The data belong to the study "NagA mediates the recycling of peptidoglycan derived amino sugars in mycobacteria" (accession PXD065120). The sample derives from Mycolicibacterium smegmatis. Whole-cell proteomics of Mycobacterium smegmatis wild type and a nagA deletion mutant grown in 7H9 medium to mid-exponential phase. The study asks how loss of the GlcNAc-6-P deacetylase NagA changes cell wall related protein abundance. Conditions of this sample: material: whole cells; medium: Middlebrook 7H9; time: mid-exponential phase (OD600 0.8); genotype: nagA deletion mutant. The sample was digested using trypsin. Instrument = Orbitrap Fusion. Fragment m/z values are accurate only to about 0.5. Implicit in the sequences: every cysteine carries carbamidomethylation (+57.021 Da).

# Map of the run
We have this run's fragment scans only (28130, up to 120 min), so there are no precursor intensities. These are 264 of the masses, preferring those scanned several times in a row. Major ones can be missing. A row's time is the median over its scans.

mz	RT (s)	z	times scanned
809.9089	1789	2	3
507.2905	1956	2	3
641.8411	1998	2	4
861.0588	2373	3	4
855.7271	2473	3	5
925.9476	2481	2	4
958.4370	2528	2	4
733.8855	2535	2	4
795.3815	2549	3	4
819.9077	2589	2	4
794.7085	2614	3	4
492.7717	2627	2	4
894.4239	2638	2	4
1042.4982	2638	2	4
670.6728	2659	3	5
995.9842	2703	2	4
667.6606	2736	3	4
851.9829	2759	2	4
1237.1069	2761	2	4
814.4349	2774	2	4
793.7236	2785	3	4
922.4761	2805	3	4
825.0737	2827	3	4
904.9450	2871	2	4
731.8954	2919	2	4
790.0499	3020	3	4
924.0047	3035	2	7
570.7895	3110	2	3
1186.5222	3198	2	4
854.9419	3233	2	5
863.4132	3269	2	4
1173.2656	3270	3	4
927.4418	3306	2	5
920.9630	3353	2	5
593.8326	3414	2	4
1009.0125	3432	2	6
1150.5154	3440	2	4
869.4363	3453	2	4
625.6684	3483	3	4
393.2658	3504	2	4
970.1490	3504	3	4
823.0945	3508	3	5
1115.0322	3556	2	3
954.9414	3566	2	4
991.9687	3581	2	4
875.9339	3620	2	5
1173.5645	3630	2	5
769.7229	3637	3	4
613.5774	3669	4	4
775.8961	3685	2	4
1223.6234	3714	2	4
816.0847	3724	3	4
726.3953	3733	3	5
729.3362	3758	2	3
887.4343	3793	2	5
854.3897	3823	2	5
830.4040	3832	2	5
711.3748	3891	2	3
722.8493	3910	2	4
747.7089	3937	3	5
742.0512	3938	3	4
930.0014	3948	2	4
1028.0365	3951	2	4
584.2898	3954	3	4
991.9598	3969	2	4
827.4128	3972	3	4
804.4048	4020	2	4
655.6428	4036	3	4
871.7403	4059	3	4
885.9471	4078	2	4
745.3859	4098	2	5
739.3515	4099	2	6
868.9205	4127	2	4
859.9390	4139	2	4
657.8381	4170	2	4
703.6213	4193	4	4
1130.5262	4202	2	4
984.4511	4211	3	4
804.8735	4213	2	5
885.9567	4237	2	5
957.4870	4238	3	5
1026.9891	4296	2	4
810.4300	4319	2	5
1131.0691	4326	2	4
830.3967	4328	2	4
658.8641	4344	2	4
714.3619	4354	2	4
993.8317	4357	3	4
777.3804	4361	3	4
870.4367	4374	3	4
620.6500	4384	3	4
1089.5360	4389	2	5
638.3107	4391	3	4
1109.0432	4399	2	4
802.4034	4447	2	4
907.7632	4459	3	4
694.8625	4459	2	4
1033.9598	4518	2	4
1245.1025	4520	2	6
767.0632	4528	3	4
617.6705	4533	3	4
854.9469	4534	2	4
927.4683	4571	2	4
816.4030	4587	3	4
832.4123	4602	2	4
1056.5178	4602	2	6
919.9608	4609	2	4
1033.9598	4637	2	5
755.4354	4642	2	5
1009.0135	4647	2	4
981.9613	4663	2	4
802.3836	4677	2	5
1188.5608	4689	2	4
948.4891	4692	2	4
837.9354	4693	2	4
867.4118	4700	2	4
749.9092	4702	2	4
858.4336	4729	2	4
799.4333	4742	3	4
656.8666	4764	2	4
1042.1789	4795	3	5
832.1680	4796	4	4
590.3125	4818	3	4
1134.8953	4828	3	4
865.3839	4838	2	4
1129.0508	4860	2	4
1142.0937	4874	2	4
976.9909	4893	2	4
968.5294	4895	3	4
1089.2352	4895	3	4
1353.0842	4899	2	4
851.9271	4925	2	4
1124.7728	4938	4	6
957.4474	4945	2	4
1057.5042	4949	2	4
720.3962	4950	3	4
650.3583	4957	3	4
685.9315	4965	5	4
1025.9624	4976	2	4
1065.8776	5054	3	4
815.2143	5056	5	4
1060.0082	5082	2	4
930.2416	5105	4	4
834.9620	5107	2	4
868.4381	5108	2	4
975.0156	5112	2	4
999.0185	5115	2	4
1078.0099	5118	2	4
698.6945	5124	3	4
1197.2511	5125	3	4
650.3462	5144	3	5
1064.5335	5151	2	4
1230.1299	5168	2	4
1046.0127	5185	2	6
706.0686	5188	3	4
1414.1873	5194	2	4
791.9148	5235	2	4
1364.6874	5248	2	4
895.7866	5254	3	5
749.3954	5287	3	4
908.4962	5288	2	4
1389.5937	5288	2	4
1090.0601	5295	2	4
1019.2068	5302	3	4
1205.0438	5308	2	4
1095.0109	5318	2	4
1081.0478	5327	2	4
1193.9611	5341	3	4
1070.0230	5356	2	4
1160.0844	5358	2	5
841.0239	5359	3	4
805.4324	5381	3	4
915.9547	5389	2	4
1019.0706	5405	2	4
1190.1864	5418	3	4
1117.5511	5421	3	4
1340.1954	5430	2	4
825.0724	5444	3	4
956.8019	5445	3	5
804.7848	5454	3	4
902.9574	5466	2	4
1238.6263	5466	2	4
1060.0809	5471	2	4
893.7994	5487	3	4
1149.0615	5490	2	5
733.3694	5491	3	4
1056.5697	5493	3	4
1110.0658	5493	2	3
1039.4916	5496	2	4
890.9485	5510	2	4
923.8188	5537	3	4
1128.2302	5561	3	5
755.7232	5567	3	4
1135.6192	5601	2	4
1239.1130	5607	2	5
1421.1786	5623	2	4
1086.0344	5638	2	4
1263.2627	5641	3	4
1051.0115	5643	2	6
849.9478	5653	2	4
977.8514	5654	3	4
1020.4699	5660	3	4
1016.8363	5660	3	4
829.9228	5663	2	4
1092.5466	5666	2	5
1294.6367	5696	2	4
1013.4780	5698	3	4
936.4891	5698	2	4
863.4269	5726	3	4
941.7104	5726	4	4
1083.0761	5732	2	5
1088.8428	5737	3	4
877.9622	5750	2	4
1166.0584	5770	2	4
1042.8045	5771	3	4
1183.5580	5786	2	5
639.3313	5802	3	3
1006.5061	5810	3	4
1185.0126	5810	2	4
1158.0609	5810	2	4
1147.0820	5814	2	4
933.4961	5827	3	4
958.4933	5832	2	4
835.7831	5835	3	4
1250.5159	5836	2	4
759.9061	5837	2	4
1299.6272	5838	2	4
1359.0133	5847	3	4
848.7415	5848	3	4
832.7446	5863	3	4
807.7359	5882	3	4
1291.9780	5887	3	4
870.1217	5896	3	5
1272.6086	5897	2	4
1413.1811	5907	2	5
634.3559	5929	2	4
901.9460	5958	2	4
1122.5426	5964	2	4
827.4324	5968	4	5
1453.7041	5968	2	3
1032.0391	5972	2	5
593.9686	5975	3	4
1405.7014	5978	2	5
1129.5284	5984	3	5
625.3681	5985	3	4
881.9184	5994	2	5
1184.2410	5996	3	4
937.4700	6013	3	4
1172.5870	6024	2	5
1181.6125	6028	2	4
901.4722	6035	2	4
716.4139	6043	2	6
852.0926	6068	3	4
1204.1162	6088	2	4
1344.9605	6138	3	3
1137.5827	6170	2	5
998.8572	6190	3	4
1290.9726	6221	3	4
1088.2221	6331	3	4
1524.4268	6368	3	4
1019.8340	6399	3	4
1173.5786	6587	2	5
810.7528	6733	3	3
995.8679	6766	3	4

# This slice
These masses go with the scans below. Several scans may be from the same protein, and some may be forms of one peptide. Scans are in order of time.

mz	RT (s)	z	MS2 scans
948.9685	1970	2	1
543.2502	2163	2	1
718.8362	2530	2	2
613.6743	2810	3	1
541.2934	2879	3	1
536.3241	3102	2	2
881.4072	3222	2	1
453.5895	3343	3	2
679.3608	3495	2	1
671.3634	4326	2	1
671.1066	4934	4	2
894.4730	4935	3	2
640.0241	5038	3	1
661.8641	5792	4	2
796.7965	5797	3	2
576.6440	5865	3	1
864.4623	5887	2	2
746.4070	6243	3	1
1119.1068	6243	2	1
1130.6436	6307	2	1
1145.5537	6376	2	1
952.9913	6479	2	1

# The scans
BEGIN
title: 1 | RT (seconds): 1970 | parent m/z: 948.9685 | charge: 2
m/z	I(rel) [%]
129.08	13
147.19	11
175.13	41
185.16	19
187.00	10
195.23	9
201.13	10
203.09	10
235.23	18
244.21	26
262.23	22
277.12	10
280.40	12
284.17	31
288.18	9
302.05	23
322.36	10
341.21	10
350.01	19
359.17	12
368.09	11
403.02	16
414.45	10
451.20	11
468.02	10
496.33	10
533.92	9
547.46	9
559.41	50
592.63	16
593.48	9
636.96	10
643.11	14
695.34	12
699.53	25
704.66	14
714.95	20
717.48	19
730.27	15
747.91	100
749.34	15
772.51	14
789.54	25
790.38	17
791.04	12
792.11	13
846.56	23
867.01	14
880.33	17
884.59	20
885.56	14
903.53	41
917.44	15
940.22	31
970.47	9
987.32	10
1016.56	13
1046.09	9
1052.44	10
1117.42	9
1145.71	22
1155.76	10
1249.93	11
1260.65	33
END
Top hit: TTVTPHDELGTGEPTVSR
Conf.: 0.99
Other candidates: none
Fragment assignments:
  262.23 y2
  559.41 y5
  846.56 y8
  903.53 y9
  1016.56 y10
  1145.71 y11
  1260.65 y12
  699.53 y13++
  747.91 y14++
  203.09 b2
  302.05 b3
  244.21 y2-H2O
  185.16 b2-H2O
  284.17 b3-H2O
  175.13 y1 or a2
  940.22 precursor-H2O++

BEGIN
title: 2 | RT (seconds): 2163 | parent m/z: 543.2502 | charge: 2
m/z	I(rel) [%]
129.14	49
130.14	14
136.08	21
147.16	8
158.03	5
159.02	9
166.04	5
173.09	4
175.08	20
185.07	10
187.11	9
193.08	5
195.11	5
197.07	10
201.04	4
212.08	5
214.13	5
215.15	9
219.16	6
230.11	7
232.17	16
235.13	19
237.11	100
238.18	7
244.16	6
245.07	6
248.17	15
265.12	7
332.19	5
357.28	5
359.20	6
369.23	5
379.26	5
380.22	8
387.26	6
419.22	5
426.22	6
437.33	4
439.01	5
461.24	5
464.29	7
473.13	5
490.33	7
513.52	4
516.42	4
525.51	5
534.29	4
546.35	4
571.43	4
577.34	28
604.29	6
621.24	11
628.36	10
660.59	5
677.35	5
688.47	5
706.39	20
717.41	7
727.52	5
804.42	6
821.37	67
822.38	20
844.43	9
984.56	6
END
Top hit: TYDESMALR
Conf.: 0.99
Other candidates: none
Fragment assignments:
  175.08 y1
  359.20 y3
  490.33 y4
  577.34 y5
  706.39 y6
  821.37 y7
  984.56 y8
  265.12 b2
  380.22 b3
  158.03 y1-NH3
  688.47 y6-H2O
  804.42 y7-NH3
  248.17 b2-NH3
  237.11 a2
  534.29 precursor-H2O++
  136.08 imm. Y
  822.38 y7 isotope

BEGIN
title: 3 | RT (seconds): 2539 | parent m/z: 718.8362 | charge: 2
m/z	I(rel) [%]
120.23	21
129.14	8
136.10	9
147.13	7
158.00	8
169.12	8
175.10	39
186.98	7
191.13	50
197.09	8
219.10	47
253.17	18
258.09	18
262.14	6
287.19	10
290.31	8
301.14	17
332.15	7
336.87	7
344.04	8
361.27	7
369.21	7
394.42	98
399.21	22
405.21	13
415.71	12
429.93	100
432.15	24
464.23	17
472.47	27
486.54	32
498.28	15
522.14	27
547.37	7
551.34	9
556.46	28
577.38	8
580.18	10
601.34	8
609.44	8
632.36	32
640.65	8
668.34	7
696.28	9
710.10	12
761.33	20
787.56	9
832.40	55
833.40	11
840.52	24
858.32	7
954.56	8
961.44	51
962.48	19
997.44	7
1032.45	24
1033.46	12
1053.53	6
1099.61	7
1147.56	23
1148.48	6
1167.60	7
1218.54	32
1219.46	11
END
Top hit: FAADAEAETVAADR
Conf.: 0.99
Other candidates: none
Fragment assignments:
  175.10 y1
  361.27 y3
  432.15 y4
  632.36 y6
  761.33 y7
  832.40 y8
  961.44 y9
  1032.45 y10
  1218.54 y12
  219.10 b2
  405.21 b4
  158.00 y1-NH3
  191.13 a2
  262.14 a3
  1147.56 y11 or b12
  710.10 precursor-H2O++
  833.40 y8 isotope
  962.48 y9 isotope
  1033.46 y10 isotope
  1219.46 y12 isotope

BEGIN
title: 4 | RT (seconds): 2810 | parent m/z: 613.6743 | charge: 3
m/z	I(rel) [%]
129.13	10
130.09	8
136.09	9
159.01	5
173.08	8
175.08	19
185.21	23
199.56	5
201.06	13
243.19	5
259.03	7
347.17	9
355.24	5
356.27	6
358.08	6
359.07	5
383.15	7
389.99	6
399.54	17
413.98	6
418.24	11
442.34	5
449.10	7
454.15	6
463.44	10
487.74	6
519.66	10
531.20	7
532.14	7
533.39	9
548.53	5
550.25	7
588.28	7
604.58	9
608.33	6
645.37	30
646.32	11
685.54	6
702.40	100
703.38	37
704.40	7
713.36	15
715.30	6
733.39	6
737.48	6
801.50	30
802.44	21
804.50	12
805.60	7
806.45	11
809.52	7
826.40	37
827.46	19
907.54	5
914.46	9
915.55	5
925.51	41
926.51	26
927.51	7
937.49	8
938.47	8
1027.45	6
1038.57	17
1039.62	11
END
Top hit: TTSAHSAGIVIVGGGLAATR
Conf.: 0.99
Other candidates: none
Fragment assignments:
  175.08 y1
  347.17 y3
  418.24 y4
  531.20 y5
  588.28 y6
  645.37 y7
  702.40 y8
  801.50 y9
  914.46 y10
  713.36 b8
  826.40 b9
  925.51 b10
  463.44 b10++
  1038.57 b11
  519.66 b11++
  907.54 b10-H2O
  646.32 y7 isotope
  703.38 y8 isotope
  827.46 b9 isotope
  915.55 y10 isotope
  926.51 b10 isotope
  1039.62 b11 isotope

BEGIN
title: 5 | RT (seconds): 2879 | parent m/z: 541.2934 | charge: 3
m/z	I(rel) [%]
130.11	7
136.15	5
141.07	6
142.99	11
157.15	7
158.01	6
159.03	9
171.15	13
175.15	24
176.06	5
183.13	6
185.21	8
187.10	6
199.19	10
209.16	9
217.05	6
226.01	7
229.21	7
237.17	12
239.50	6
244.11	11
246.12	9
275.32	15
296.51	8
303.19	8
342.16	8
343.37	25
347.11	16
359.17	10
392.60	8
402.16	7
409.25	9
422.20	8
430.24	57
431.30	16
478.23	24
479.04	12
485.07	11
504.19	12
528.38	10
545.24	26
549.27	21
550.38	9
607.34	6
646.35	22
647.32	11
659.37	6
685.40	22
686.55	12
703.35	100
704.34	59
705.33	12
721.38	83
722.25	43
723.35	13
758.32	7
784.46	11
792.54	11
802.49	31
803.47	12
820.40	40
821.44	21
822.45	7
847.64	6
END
Top hit: HVQLAGDVVGTDALAR
Conf.: 0.99
Other candidates: none
Fragment assignments:
  175.15 y1
  246.12 y2
  359.17 y3
  430.24 y4
  545.24 y5
  646.35 y6
  703.35 y7
  802.49 y8
  237.17 b2
  183.13 b3++
  478.23 b4
  549.27 b5
  275.32 b5++
  721.38 b7
  820.40 b8
  157.15 y1-H2O
  342.16 y3-NH3
  209.16 a2
  431.30 y4 isotope
  550.38 b5 isotope
  647.32 y6 isotope
  704.34 y7 isotope
  722.25 b7 isotope
  803.47 y8 isotope
  821.44 b8 isotope

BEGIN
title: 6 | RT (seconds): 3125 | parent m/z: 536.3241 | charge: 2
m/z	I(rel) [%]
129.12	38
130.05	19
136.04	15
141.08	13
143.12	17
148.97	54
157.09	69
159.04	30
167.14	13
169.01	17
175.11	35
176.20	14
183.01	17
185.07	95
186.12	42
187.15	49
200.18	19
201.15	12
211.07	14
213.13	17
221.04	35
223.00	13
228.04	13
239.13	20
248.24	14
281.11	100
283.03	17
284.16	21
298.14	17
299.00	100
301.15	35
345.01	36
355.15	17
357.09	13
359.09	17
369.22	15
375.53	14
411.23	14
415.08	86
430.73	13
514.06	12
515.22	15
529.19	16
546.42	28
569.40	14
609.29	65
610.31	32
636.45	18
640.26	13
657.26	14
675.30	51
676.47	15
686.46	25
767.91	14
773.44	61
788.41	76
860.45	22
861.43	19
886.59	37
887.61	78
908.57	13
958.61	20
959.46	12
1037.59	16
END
Top hit: LAVIENLATK
Conf.: 0.99
Other candidates: none
Fragment assignments:
  248.24 y2
  546.42 y5
  675.30 y6
  788.41 y7
  887.61 y8
  958.61 y9
  185.07 b2
  284.16 b3
  640.26 b6
  129.12 y1-H2O
  167.14 b2-H2O
  908.57 b9-NH3
  157.09 a2
  369.22 a4
  676.47 y6 isotope
  959.46 y9 isotope

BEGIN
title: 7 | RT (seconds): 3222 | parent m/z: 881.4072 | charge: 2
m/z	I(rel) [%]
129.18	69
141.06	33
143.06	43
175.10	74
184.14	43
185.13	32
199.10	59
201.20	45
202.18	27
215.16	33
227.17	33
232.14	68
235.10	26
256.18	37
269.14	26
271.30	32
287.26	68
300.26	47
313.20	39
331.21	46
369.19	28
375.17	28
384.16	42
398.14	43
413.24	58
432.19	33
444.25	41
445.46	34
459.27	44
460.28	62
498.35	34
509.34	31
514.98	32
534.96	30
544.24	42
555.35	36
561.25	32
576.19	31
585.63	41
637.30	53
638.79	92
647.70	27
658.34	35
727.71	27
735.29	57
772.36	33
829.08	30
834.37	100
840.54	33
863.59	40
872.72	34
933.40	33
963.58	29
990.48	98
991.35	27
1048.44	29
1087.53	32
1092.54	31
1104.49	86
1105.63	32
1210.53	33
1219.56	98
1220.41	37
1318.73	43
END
Top hit: GSGIEVDNGVVCDEVGR
Conf.: 0.99
Other candidates: none
Fragment assignments:
  175.10 y1
  232.14 y2
  331.21 y3
  460.28 y4
  735.29 y6
  834.37 y7
  933.40 y8
  990.48 y9
  1104.49 y10
  1219.56 y11
  1318.73 y12
  444.25 b5
  658.34 b7
  772.36 b8
  313.20 y3-H2O
  872.72 precursor-H2O++
  991.35 y9 isotope
  1105.63 y10 isotope
  1220.41 y11 isotope

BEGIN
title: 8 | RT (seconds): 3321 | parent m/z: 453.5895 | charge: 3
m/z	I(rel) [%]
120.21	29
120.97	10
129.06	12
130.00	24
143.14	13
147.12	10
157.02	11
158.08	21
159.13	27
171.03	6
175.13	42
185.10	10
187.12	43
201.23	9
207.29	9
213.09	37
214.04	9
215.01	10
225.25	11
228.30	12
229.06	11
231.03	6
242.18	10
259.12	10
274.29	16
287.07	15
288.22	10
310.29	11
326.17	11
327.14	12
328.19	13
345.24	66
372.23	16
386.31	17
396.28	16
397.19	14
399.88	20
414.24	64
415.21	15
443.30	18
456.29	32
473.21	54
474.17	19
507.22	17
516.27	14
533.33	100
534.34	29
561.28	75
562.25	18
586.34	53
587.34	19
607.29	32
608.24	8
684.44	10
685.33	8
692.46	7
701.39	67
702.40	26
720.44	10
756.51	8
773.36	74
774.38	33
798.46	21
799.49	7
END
Top hit: RIGSFPDLQGIR
Conf.: 0.99
Other candidates: none
Fragment assignments:
  175.13 y1
  288.22 y2
  345.24 y3
  586.34 y5
  701.39 y6
  798.46 y7
  399.88 y7++
  414.24 b4
  561.28 b5
  773.36 b7
  158.08 y1-NH3
  328.19 y3-NH3
  456.29 y4-NH3
  129.06 a1
  242.18 a2
  327.14 b3 or y3-H2O
  473.21 y4 or y8++
  120.21 imm. F
  415.21 b4 isotope
  562.25 b5 isotope
  587.34 y5 isotope
  702.40 y6 isotope
  774.38 b7 isotope
  799.49 y7 isotope

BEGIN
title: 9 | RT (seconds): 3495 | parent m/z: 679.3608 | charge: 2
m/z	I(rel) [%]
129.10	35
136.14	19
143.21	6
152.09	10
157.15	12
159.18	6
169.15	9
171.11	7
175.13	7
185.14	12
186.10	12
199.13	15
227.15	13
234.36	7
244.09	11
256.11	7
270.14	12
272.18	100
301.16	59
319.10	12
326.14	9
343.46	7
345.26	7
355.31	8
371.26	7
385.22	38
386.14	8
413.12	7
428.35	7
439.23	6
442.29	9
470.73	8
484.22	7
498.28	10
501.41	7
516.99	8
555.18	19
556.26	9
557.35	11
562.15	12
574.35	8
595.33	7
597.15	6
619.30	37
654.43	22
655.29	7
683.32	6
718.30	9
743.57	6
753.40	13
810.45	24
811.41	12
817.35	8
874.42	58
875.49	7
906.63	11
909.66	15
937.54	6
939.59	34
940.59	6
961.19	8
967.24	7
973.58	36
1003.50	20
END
Top hit: DGVLVGVVGGGM[Oxidation]PGK
Conf.: 0.99
Other candidates: none
Fragment assignments:
  301.16 y3
  562.15 y6
  619.30 y7
  718.30 y8
  817.35 y9
  874.42 y10
  973.58 y11
  272.18 b3
  385.22 b4
  484.22 b5
  129.10 y1-H2O
  244.09 a3
  386.14 b4 isotope
  875.49 y10 isotope

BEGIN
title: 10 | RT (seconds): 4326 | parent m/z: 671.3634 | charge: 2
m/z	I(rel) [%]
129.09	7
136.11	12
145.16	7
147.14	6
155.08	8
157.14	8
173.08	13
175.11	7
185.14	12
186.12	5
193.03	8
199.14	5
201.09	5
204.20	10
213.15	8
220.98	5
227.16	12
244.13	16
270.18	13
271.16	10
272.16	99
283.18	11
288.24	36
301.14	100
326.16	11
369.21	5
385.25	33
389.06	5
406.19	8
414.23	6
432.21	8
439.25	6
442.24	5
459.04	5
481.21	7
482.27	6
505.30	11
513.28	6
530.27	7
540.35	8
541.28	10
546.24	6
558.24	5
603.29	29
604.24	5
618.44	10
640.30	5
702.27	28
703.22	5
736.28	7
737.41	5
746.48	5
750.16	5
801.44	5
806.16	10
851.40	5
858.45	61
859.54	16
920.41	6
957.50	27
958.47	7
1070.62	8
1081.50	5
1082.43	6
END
Relative to scan 9, the neutral mass is about 15.99 Da lighter. Shared peaks include that scan's b3, b4 and y3. Moved by the same mass: scan 9's y6 to 546.24, y7 to 603.29, y8 to 702.27, y9 to 801.44, y10 to 858.45.
Top hit: DGVLVGVVGGGMPGK
Conf.: 0.99
Other candidates: none
Fragment assignments:
  147.14 y1
  204.20 y2
  301.14 y3
  432.21 y4
  546.24 y6
  603.29 y7
  702.27 y8
  801.44 y9
  858.45 y10
  957.50 y11
  1070.62 y12
  173.08 b2
  272.16 b3
  385.25 b4
  541.28 b6
  640.30 b7
  129.09 y1-H2O
  283.18 y3-H2O
  414.23 y4-H2O
  155.08 b2-H2O
  145.16 a2
  244.13 a3
  513.28 a6
  604.24 y7 isotope
  703.22 y8 isotope
  859.54 y10 isotope
  958.47 y11 isotope

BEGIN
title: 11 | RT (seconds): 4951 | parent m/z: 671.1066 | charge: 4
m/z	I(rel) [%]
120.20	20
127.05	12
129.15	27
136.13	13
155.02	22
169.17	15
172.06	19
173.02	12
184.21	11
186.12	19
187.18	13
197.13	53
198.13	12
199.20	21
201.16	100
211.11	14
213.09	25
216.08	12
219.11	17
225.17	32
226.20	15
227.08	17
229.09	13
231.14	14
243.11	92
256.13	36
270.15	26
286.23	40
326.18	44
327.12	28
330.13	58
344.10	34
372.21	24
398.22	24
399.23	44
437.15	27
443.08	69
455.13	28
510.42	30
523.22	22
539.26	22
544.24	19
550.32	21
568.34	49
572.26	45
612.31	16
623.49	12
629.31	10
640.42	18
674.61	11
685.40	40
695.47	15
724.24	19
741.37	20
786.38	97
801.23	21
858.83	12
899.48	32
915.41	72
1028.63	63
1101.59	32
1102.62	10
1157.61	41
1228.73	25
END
Top hit: ALAALVEGPDGSPGVFVSDGFGVVHRK
Conf.: 0.90
Other candidates: none
Fragment assignments:
  695.47 y6
  899.48 y8
  1101.59 y10
  674.61 y12++
  724.24 y13++
  801.23 y15++
  256.13 b3
  741.37 b16++
  640.42 a7
  270.15 y4++ or b6++
  539.26 y4 or b6
  120.20 imm. F
  1102.62 y10 isotope

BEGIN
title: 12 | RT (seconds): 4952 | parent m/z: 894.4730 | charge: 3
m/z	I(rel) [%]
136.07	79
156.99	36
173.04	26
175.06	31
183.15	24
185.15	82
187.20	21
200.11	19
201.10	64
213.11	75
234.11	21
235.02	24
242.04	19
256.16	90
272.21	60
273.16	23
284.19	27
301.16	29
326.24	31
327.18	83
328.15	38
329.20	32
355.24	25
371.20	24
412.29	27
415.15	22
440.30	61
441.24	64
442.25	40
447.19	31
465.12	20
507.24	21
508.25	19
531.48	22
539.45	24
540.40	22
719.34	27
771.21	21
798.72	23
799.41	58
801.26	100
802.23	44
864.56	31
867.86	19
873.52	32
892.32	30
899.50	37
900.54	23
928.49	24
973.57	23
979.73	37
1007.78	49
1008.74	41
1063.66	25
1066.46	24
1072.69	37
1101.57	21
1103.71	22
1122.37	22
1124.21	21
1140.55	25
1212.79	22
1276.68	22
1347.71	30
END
Same neutral mass as scan 11, at another charge and at about the same time. Shared peaks include that scan's b3, y8, y10 and y15++.
Top hit: ALAALVEGPDGSPGVFVSDGFGVVHRK
Conf.: 0.90
Other candidates: none
Fragment assignments:
  899.50 y8
  1101.57 y10
  1347.71 y12
  801.26 y15++
  1007.78 y20++
  185.15 b2
  256.16 b3
  327.18 b4
  892.32 b19++
  156.99 a2
  440.30 y3 or b5
  539.45 b6 or y4
  900.54 y8 isotope

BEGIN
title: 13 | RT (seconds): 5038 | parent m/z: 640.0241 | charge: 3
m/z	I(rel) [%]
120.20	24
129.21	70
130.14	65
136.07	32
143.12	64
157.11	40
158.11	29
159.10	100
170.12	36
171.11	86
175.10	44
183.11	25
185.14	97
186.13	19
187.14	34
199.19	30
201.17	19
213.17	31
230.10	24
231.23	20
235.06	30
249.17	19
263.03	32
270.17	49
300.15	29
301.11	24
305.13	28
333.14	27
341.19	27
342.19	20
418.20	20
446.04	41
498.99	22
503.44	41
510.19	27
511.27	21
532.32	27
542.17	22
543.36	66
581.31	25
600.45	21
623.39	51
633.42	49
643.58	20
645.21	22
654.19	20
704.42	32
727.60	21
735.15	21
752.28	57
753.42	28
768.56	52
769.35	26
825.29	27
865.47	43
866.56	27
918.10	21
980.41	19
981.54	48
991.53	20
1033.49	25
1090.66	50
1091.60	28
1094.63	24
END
Top hit: AVVIGAGFIGCEVAASLRK
Conf.: 0.90
Other candidates: none
Fragment assignments:
  503.44 y4
  645.21 y6
  1033.49 y9
  1090.66 y10
  704.42 y13++
  768.56 y15++
  825.29 y16++
  171.11 b2
  270.17 b3
  752.28 b16++
  129.21 y1-H2O
  143.12 a2
  120.20 imm. F
  1091.60 y10 isotope

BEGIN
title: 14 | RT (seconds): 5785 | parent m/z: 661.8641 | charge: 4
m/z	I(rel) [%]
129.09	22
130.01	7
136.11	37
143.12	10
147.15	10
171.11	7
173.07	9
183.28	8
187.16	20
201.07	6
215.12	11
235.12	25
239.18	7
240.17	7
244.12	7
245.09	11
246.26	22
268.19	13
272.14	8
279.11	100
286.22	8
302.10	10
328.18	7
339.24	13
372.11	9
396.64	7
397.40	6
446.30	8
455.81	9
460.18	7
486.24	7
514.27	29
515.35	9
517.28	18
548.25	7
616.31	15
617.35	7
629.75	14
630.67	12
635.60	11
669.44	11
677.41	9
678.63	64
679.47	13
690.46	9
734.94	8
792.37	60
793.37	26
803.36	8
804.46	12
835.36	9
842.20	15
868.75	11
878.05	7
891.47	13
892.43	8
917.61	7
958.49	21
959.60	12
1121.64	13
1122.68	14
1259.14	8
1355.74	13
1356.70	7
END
Top hit: KQASVYDVATLLPHYAGTLVAAEVK
Conf.: 0.99
Other candidates: none
Fragment assignments:
  147.15 y1
  246.26 y2
  517.28 y5
  616.31 y6
  958.49 y10
  1121.64 y11
  629.75 y12++
  1355.74 y13
  678.63 y13++
  734.94 y14++
  842.20 y16++
  1259.14 y24++
  328.18 b3
  514.27 b5
  677.41 b6
  339.24 b6++
  792.37 b7
  396.64 b7++
  891.47 b8
  669.44 y13-H2O++
  239.18 b2-H2O
  240.17 b2-NH3
  486.24 a5
  129.09 y1-H2O or b2++
  136.11 imm. Y
  515.35 b5 isotope
  617.35 y6 isotope
  793.37 b7 isotope
  892.43 b8 isotope
  959.60 y10 isotope
  1356.70 y13 isotope

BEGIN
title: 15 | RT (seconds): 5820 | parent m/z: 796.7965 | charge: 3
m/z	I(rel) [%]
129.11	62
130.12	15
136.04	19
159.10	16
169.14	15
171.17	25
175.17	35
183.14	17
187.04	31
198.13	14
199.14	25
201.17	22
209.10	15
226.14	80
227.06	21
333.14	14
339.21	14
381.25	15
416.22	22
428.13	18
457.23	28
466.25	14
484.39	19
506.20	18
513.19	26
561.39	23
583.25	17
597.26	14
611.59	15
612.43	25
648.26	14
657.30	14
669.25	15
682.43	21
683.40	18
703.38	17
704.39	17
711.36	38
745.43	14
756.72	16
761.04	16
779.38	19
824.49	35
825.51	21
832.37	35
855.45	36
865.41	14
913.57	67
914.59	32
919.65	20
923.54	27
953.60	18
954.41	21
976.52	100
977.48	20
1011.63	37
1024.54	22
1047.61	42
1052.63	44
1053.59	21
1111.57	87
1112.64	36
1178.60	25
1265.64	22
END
Top hit: KLGVDVVLVEPQPTPLASVLGEK
Conf.: 0.90
Other candidates: none
Fragment assignments:
  333.14 y3
  703.38 y7
  913.57 y9
  457.23 y9++
  1111.57 y11
  669.25 y13++
  513.19 b5
  612.43 b6
  711.36 b7
  824.49 b8
  923.54 b9
  1052.63 b10
  129.11 y1-H2O
  381.25 b4-NH3
  825.51 b8 isotope
  914.59 y9 isotope
  1053.59 b10 isotope
  1112.64 y11 isotope

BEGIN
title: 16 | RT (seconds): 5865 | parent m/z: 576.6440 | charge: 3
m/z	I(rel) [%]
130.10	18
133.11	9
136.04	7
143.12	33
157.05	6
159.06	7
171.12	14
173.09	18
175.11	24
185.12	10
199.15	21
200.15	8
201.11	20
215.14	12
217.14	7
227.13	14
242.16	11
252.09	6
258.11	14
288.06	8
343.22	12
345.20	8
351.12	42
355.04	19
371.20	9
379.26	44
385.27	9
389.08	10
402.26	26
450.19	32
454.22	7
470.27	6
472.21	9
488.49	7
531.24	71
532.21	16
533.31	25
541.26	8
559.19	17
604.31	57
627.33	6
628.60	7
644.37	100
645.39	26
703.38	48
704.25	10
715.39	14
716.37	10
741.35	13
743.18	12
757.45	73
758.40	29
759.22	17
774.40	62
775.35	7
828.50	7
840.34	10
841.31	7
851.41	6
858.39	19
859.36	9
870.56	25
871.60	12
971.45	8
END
Top hit: AEGLTDGDVLLLENIR
Conf.: 0.99
Other candidates: none
Fragment assignments:
  175.11 y1
  288.06 y2
  402.26 y3
  531.24 y4
  644.37 y5
  757.45 y6
  379.26 y6++
  870.56 y7
  201.11 b2
  258.11 b3
  371.20 b4
  472.21 b5
  858.39 b9
  971.45 b10
  157.05 y1-H2O
  385.27 y3-NH3
  627.33 y5-NH3
  454.22 b5-H2O
  741.35 b8-H2O
  840.34 b9-H2O
  173.09 a2
  343.22 a4
  532.21 y4 isotope
  645.39 y5 isotope
  758.40 y6 isotope
  859.36 b9 isotope
  871.60 y7 isotope

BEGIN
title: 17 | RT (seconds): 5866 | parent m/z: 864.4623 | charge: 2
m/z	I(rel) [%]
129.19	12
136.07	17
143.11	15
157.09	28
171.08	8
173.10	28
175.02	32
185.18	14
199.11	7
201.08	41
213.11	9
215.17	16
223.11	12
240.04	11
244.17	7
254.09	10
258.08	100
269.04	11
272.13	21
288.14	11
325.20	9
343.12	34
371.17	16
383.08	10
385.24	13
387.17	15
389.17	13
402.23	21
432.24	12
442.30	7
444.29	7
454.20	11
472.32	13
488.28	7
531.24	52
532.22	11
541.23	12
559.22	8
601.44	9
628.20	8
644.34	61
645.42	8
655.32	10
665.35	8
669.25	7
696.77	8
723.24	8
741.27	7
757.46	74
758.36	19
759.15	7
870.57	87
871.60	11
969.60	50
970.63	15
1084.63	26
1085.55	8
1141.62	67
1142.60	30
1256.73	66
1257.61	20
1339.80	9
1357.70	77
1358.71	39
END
The same neutral mass as scan 16, in a different charge state and at about the same time. Shared peaks include scan 16's b5, y1, y2, y3, y4, y5, y6 and y7.
Top hit: AEGLTDGDVLLLENIR
Conf.: 0.99
Other candidates: none
Fragment assignments:
  175.02 y1
  288.14 y2
  402.23 y3
  531.24 y4
  644.34 y5
  757.46 y6
  870.57 y7
  969.60 y8
  1084.63 y9
  1141.62 y10
  1256.73 y11
  1357.70 y12
  201.08 b2
  258.08 b3
  371.17 b4
  472.32 b5
  157.09 y1-H2O
  385.24 y3-NH3
  1339.80 y12-H2O
  240.04 b3-H2O
  454.20 b5-H2O
  741.27 b8-H2O
  173.10 a2
  444.29 a5
  559.22 a6
  532.22 y4 isotope
  645.42 y5 isotope
  758.36 y6 isotope
  871.60 y7 isotope
  970.63 y8 isotope
  1085.55 y9 isotope
  1142.60 y10 isotope
  1257.61 y11 isotope
  1358.71 y12 isotope

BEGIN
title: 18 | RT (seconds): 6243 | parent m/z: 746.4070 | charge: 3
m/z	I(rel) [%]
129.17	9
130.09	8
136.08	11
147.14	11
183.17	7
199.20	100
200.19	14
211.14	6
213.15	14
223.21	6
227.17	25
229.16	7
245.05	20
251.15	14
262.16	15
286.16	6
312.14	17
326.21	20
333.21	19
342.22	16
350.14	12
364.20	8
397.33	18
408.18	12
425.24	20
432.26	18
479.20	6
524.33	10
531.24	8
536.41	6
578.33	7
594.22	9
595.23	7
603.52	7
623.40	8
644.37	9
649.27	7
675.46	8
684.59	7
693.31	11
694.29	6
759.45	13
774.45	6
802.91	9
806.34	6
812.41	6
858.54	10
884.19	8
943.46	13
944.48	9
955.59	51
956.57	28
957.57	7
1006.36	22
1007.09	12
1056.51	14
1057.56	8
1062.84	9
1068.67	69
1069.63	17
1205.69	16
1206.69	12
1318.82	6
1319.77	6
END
Top hit: LLDEYADVIHLPVDIVVADK
Conf.: 0.99
Other candidates: none
Fragment assignments:
  147.14 y1
  262.16 y2
  333.21 y3
  432.26 y4
  531.24 y5
  644.37 y6
  759.45 y7
  858.54 y8
  955.59 y9
  1068.67 y10
  1205.69 y11
  603.52 y11++
  1318.82 y12
  802.91 y15++
  884.19 y16++
  1006.36 y18++
  1062.84 y19++
  227.17 b2
  342.22 b3
  129.17 y1-H2O
  245.05 y2-NH3
  199.20 a2
  136.08 imm. Y
  956.57 y9 isotope
  1069.63 y10 isotope
  1206.69 y11 isotope

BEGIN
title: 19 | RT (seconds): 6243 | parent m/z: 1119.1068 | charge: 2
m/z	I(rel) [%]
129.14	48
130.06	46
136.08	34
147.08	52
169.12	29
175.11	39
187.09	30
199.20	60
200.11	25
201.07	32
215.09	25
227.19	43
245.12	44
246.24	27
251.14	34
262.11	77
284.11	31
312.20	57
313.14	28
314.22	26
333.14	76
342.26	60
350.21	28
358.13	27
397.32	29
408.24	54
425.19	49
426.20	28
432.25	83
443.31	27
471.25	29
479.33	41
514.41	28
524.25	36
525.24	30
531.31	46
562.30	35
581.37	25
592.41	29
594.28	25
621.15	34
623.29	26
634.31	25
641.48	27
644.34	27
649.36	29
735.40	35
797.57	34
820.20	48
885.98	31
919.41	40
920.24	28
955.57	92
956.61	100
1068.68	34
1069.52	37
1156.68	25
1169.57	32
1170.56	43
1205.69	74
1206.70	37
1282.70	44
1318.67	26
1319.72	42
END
Same neutral mass as scan 18, in a different charge state and at about the same time. Shared peaks include that scan's y3, y4, y5, y6, y9, y10, y11 and y12.
Top hit: LLDEYADVIHLPVDIVVADK
Conf.: 0.99
Other candidates: none
Fragment assignments:
  147.08 y1
  262.11 y2
  333.14 y3
  432.25 y4
  531.31 y5
  644.34 y6
  955.57 y9
  1068.68 y10
  1205.69 y11
  1318.67 y12
  227.19 b2
  342.26 b3
  471.25 b4
  634.31 b5
  919.41 b8
  1169.57 b10
  1282.70 b11
  797.57 b14++
  129.14 y1-H2O
  199.20 a2
  443.31 a4
  136.08 imm. Y
  920.24 b8 isotope
  1206.70 y11 isotope

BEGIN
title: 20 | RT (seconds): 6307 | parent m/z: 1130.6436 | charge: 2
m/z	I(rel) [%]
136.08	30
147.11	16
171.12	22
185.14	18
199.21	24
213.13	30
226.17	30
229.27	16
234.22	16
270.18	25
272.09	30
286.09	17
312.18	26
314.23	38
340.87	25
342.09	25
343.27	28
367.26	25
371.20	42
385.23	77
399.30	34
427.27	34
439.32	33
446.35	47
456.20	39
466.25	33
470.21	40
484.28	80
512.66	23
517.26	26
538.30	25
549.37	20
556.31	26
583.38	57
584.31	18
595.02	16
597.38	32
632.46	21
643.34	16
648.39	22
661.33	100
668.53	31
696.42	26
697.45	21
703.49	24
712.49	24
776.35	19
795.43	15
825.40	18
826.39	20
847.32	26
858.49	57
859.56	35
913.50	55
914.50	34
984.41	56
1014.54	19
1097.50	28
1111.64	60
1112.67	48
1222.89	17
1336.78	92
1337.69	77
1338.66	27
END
Compared with scan 15, the neutral mass is about 128.10 Da lighter. Recurring here: that scan's y7, y9 and y11. Moved by the same mass: that scan's b5 to 385.23 (b4 here), b6 to 484.28 (b5 here), b7 to 583.38 (b6 here), b8 to 696.42 (b7 here), b9 to 795.43 (b8 here).
Top hit: LGVDVVLVEPQPTPLASVLGEK
Conf.: 0.99
Other candidates: none
Fragment assignments:
  147.11 y1
  446.35 y4
  632.46 y6
  703.49 y7
  913.50 y9
  1014.54 y10
  1111.64 y11
  556.31 y11++
  1336.78 y13
  171.12 b2
  270.18 b3
  385.23 b4
  484.28 b5
  583.38 b6
  696.42 b7
  795.43 b8
  367.26 b4-H2O
  466.25 b5-H2O
  584.31 b6 isotope
  914.50 y9 isotope
  1112.67 y11 isotope
  1337.69 y13 isotope

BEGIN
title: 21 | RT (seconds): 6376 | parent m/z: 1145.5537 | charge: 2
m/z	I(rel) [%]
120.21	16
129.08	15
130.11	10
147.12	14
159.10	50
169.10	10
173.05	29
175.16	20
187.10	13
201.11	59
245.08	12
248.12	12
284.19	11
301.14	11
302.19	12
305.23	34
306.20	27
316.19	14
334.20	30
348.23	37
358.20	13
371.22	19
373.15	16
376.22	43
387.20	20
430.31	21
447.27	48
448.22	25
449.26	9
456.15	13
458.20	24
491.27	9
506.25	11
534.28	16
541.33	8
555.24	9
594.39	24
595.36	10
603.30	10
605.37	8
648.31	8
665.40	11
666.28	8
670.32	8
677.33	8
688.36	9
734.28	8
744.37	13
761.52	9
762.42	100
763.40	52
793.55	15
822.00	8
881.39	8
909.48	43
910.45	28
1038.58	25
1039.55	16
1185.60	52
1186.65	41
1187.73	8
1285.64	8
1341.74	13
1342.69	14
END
Top hit: TVFWNGPM[Oxidation]GVFEFPAFAAGTK
Conf.: 0.99
Other candidates: none
Fragment assignments:
  147.12 y1
  248.12 y2
  305.23 y3
  376.22 y4
  447.27 y5
  594.39 y6
  665.40 y7
  762.42 y8
  909.48 y9
  1038.58 y10
  1185.60 y11
  1341.74 y13
  793.55 y15++
  822.00 y16++
  201.11 b2
  348.23 b3
  534.28 b4
  129.08 y1-H2O
  358.20 y4-H2O
  430.31 y5-NH3
  744.37 y8-H2O
  688.36 b6-NH3
  173.05 a2
  506.25 a4
  677.33 a6
  120.21 imm. F
  159.10 imm. W
  595.36 y6 isotope
  763.40 y8 isotope
  910.45 y9 isotope
  1039.55 y10 isotope
  1186.65 y11 isotope
  1342.69 y13 isotope

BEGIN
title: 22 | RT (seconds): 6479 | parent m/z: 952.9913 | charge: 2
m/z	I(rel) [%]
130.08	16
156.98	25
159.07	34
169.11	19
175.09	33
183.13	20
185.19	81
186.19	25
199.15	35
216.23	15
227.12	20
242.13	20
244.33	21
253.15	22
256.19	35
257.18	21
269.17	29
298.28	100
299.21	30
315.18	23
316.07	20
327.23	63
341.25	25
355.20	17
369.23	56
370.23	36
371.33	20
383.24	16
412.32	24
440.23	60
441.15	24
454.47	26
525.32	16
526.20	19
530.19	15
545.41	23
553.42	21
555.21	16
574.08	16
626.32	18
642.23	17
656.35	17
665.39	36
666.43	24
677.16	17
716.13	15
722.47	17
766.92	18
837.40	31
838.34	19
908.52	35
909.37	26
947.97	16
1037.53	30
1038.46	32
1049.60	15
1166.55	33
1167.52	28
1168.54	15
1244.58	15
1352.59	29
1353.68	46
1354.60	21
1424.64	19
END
Top hit: LALIAAWEEAGDLFTER
Conf.: 0.98
Other candidates: none
Fragment assignments:
  175.09 y1
  665.39 y5
  837.40 y7
  908.52 y8
  1037.53 y9
  1166.55 y10
  1352.59 y11
  185.19 b2
  298.28 b3
  553.42 b6
  1353.68 b13
  722.47 b7-NH3
  383.24 a4
  525.32 a6
  159.07 imm. W
  838.34 y7 isotope
  1167.52 y10 isotope
  1354.60 b13 isotope

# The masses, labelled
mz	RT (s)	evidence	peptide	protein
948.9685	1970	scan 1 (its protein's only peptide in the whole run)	TTVTPHDELGTGEPTVSR	Transferase (A0QNW1) (rests on one peptide)
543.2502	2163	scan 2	TYDESMALR	FAD-dependent pyridine nucleotide-disulfide oxidoreductase (I7G5J6)
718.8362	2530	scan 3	FAADAEAETVAADR	pgk
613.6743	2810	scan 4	TTSAHSAGIVIVGGGLAATR	FAD-dependent pyridine nucleotide-disulfide oxidoreductase (I7G5J6)
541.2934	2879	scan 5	HVQLAGDVVGTDALAR	pgk
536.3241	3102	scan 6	LAVIENLATK	pgk
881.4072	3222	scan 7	GSGIEVDNGVVCDEVGR	FAD-dependent pyridine nucleotide-disulfide oxidoreductase (I7G5J6)
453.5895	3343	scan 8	RIGSFPDLQGIR	FAD-dependent pyridine nucleotide-disulfide oxidoreductase (I7G5J6)
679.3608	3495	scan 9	DGVLVGVVGGGM[Oxidation]PGK	FAD-dependent pyridine nucleotide-disulfide oxidoreductase (I7G5J6)
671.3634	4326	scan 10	DGVLVGVVGGGMPGK	FAD-dependent pyridine nucleotide-disulfide oxidoreductase (I7G5J6)
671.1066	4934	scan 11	ALAALVEGPDGSPGVFVSDGFGVVHRK	pgk
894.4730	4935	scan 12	ALAALVEGPDGSPGVFVSDGFGVVHRK	pgk
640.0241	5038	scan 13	AVVIGAGFIGCEVAASLRK	FAD-dependent pyridine nucleotide-disulfide oxidoreductase (I7G5J6)
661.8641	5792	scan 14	KQASVYDVATLLPHYAGTLVAAEVK	pgk
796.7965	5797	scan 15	KLGVDVVLVEPQPTPLASVLGEK	FAD-dependent pyridine nucleotide-disulfide oxidoreductase (I7G5J6)
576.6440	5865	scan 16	AEGLTDGDVLLLENIR	pgk
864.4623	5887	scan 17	AEGLTDGDVLLLENIR	pgk
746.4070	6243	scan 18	LLDEYADVIHLPVDIVVADK	pgk
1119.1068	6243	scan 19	LLDEYADVIHLPVDIVVADK	pgk
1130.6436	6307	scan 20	LGVDVVLVEPQPTPLASVLGEK	FAD-dependent pyridine nucleotide-disulfide oxidoreductase (I7G5J6)
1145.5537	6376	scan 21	TVFWNGPM[Oxidation]GVFEFPAFAAGTK	pgk
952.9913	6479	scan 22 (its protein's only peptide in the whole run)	LALIAAWEEAGDLFTER	Alkylhydroperoxidase AhpD core (I7FUP6) (rests on one peptide)

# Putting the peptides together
- Scans 2, 4, 7, 8, 9, 10, 13, 15 and 20: 8 peptides of FAD-dependent pyridine nucleotide-disulfide oxidoreductase (MSMEI_1381, I7G5J6). These scans cover residues 2-21, 117-128, 132-140, 149-189, 251-267 and 361-375 of its 395 residues.
- Scans 3, 5, 6, 11, 12, 14, 16, 17, 18, 19 and 21: 8 peptides of Phosphoglycerate kinase (pgk, A0QWW3). These scans cover residues 91-122, 141-191, 217-226, 264-297 and 324-344 of its 408 residues.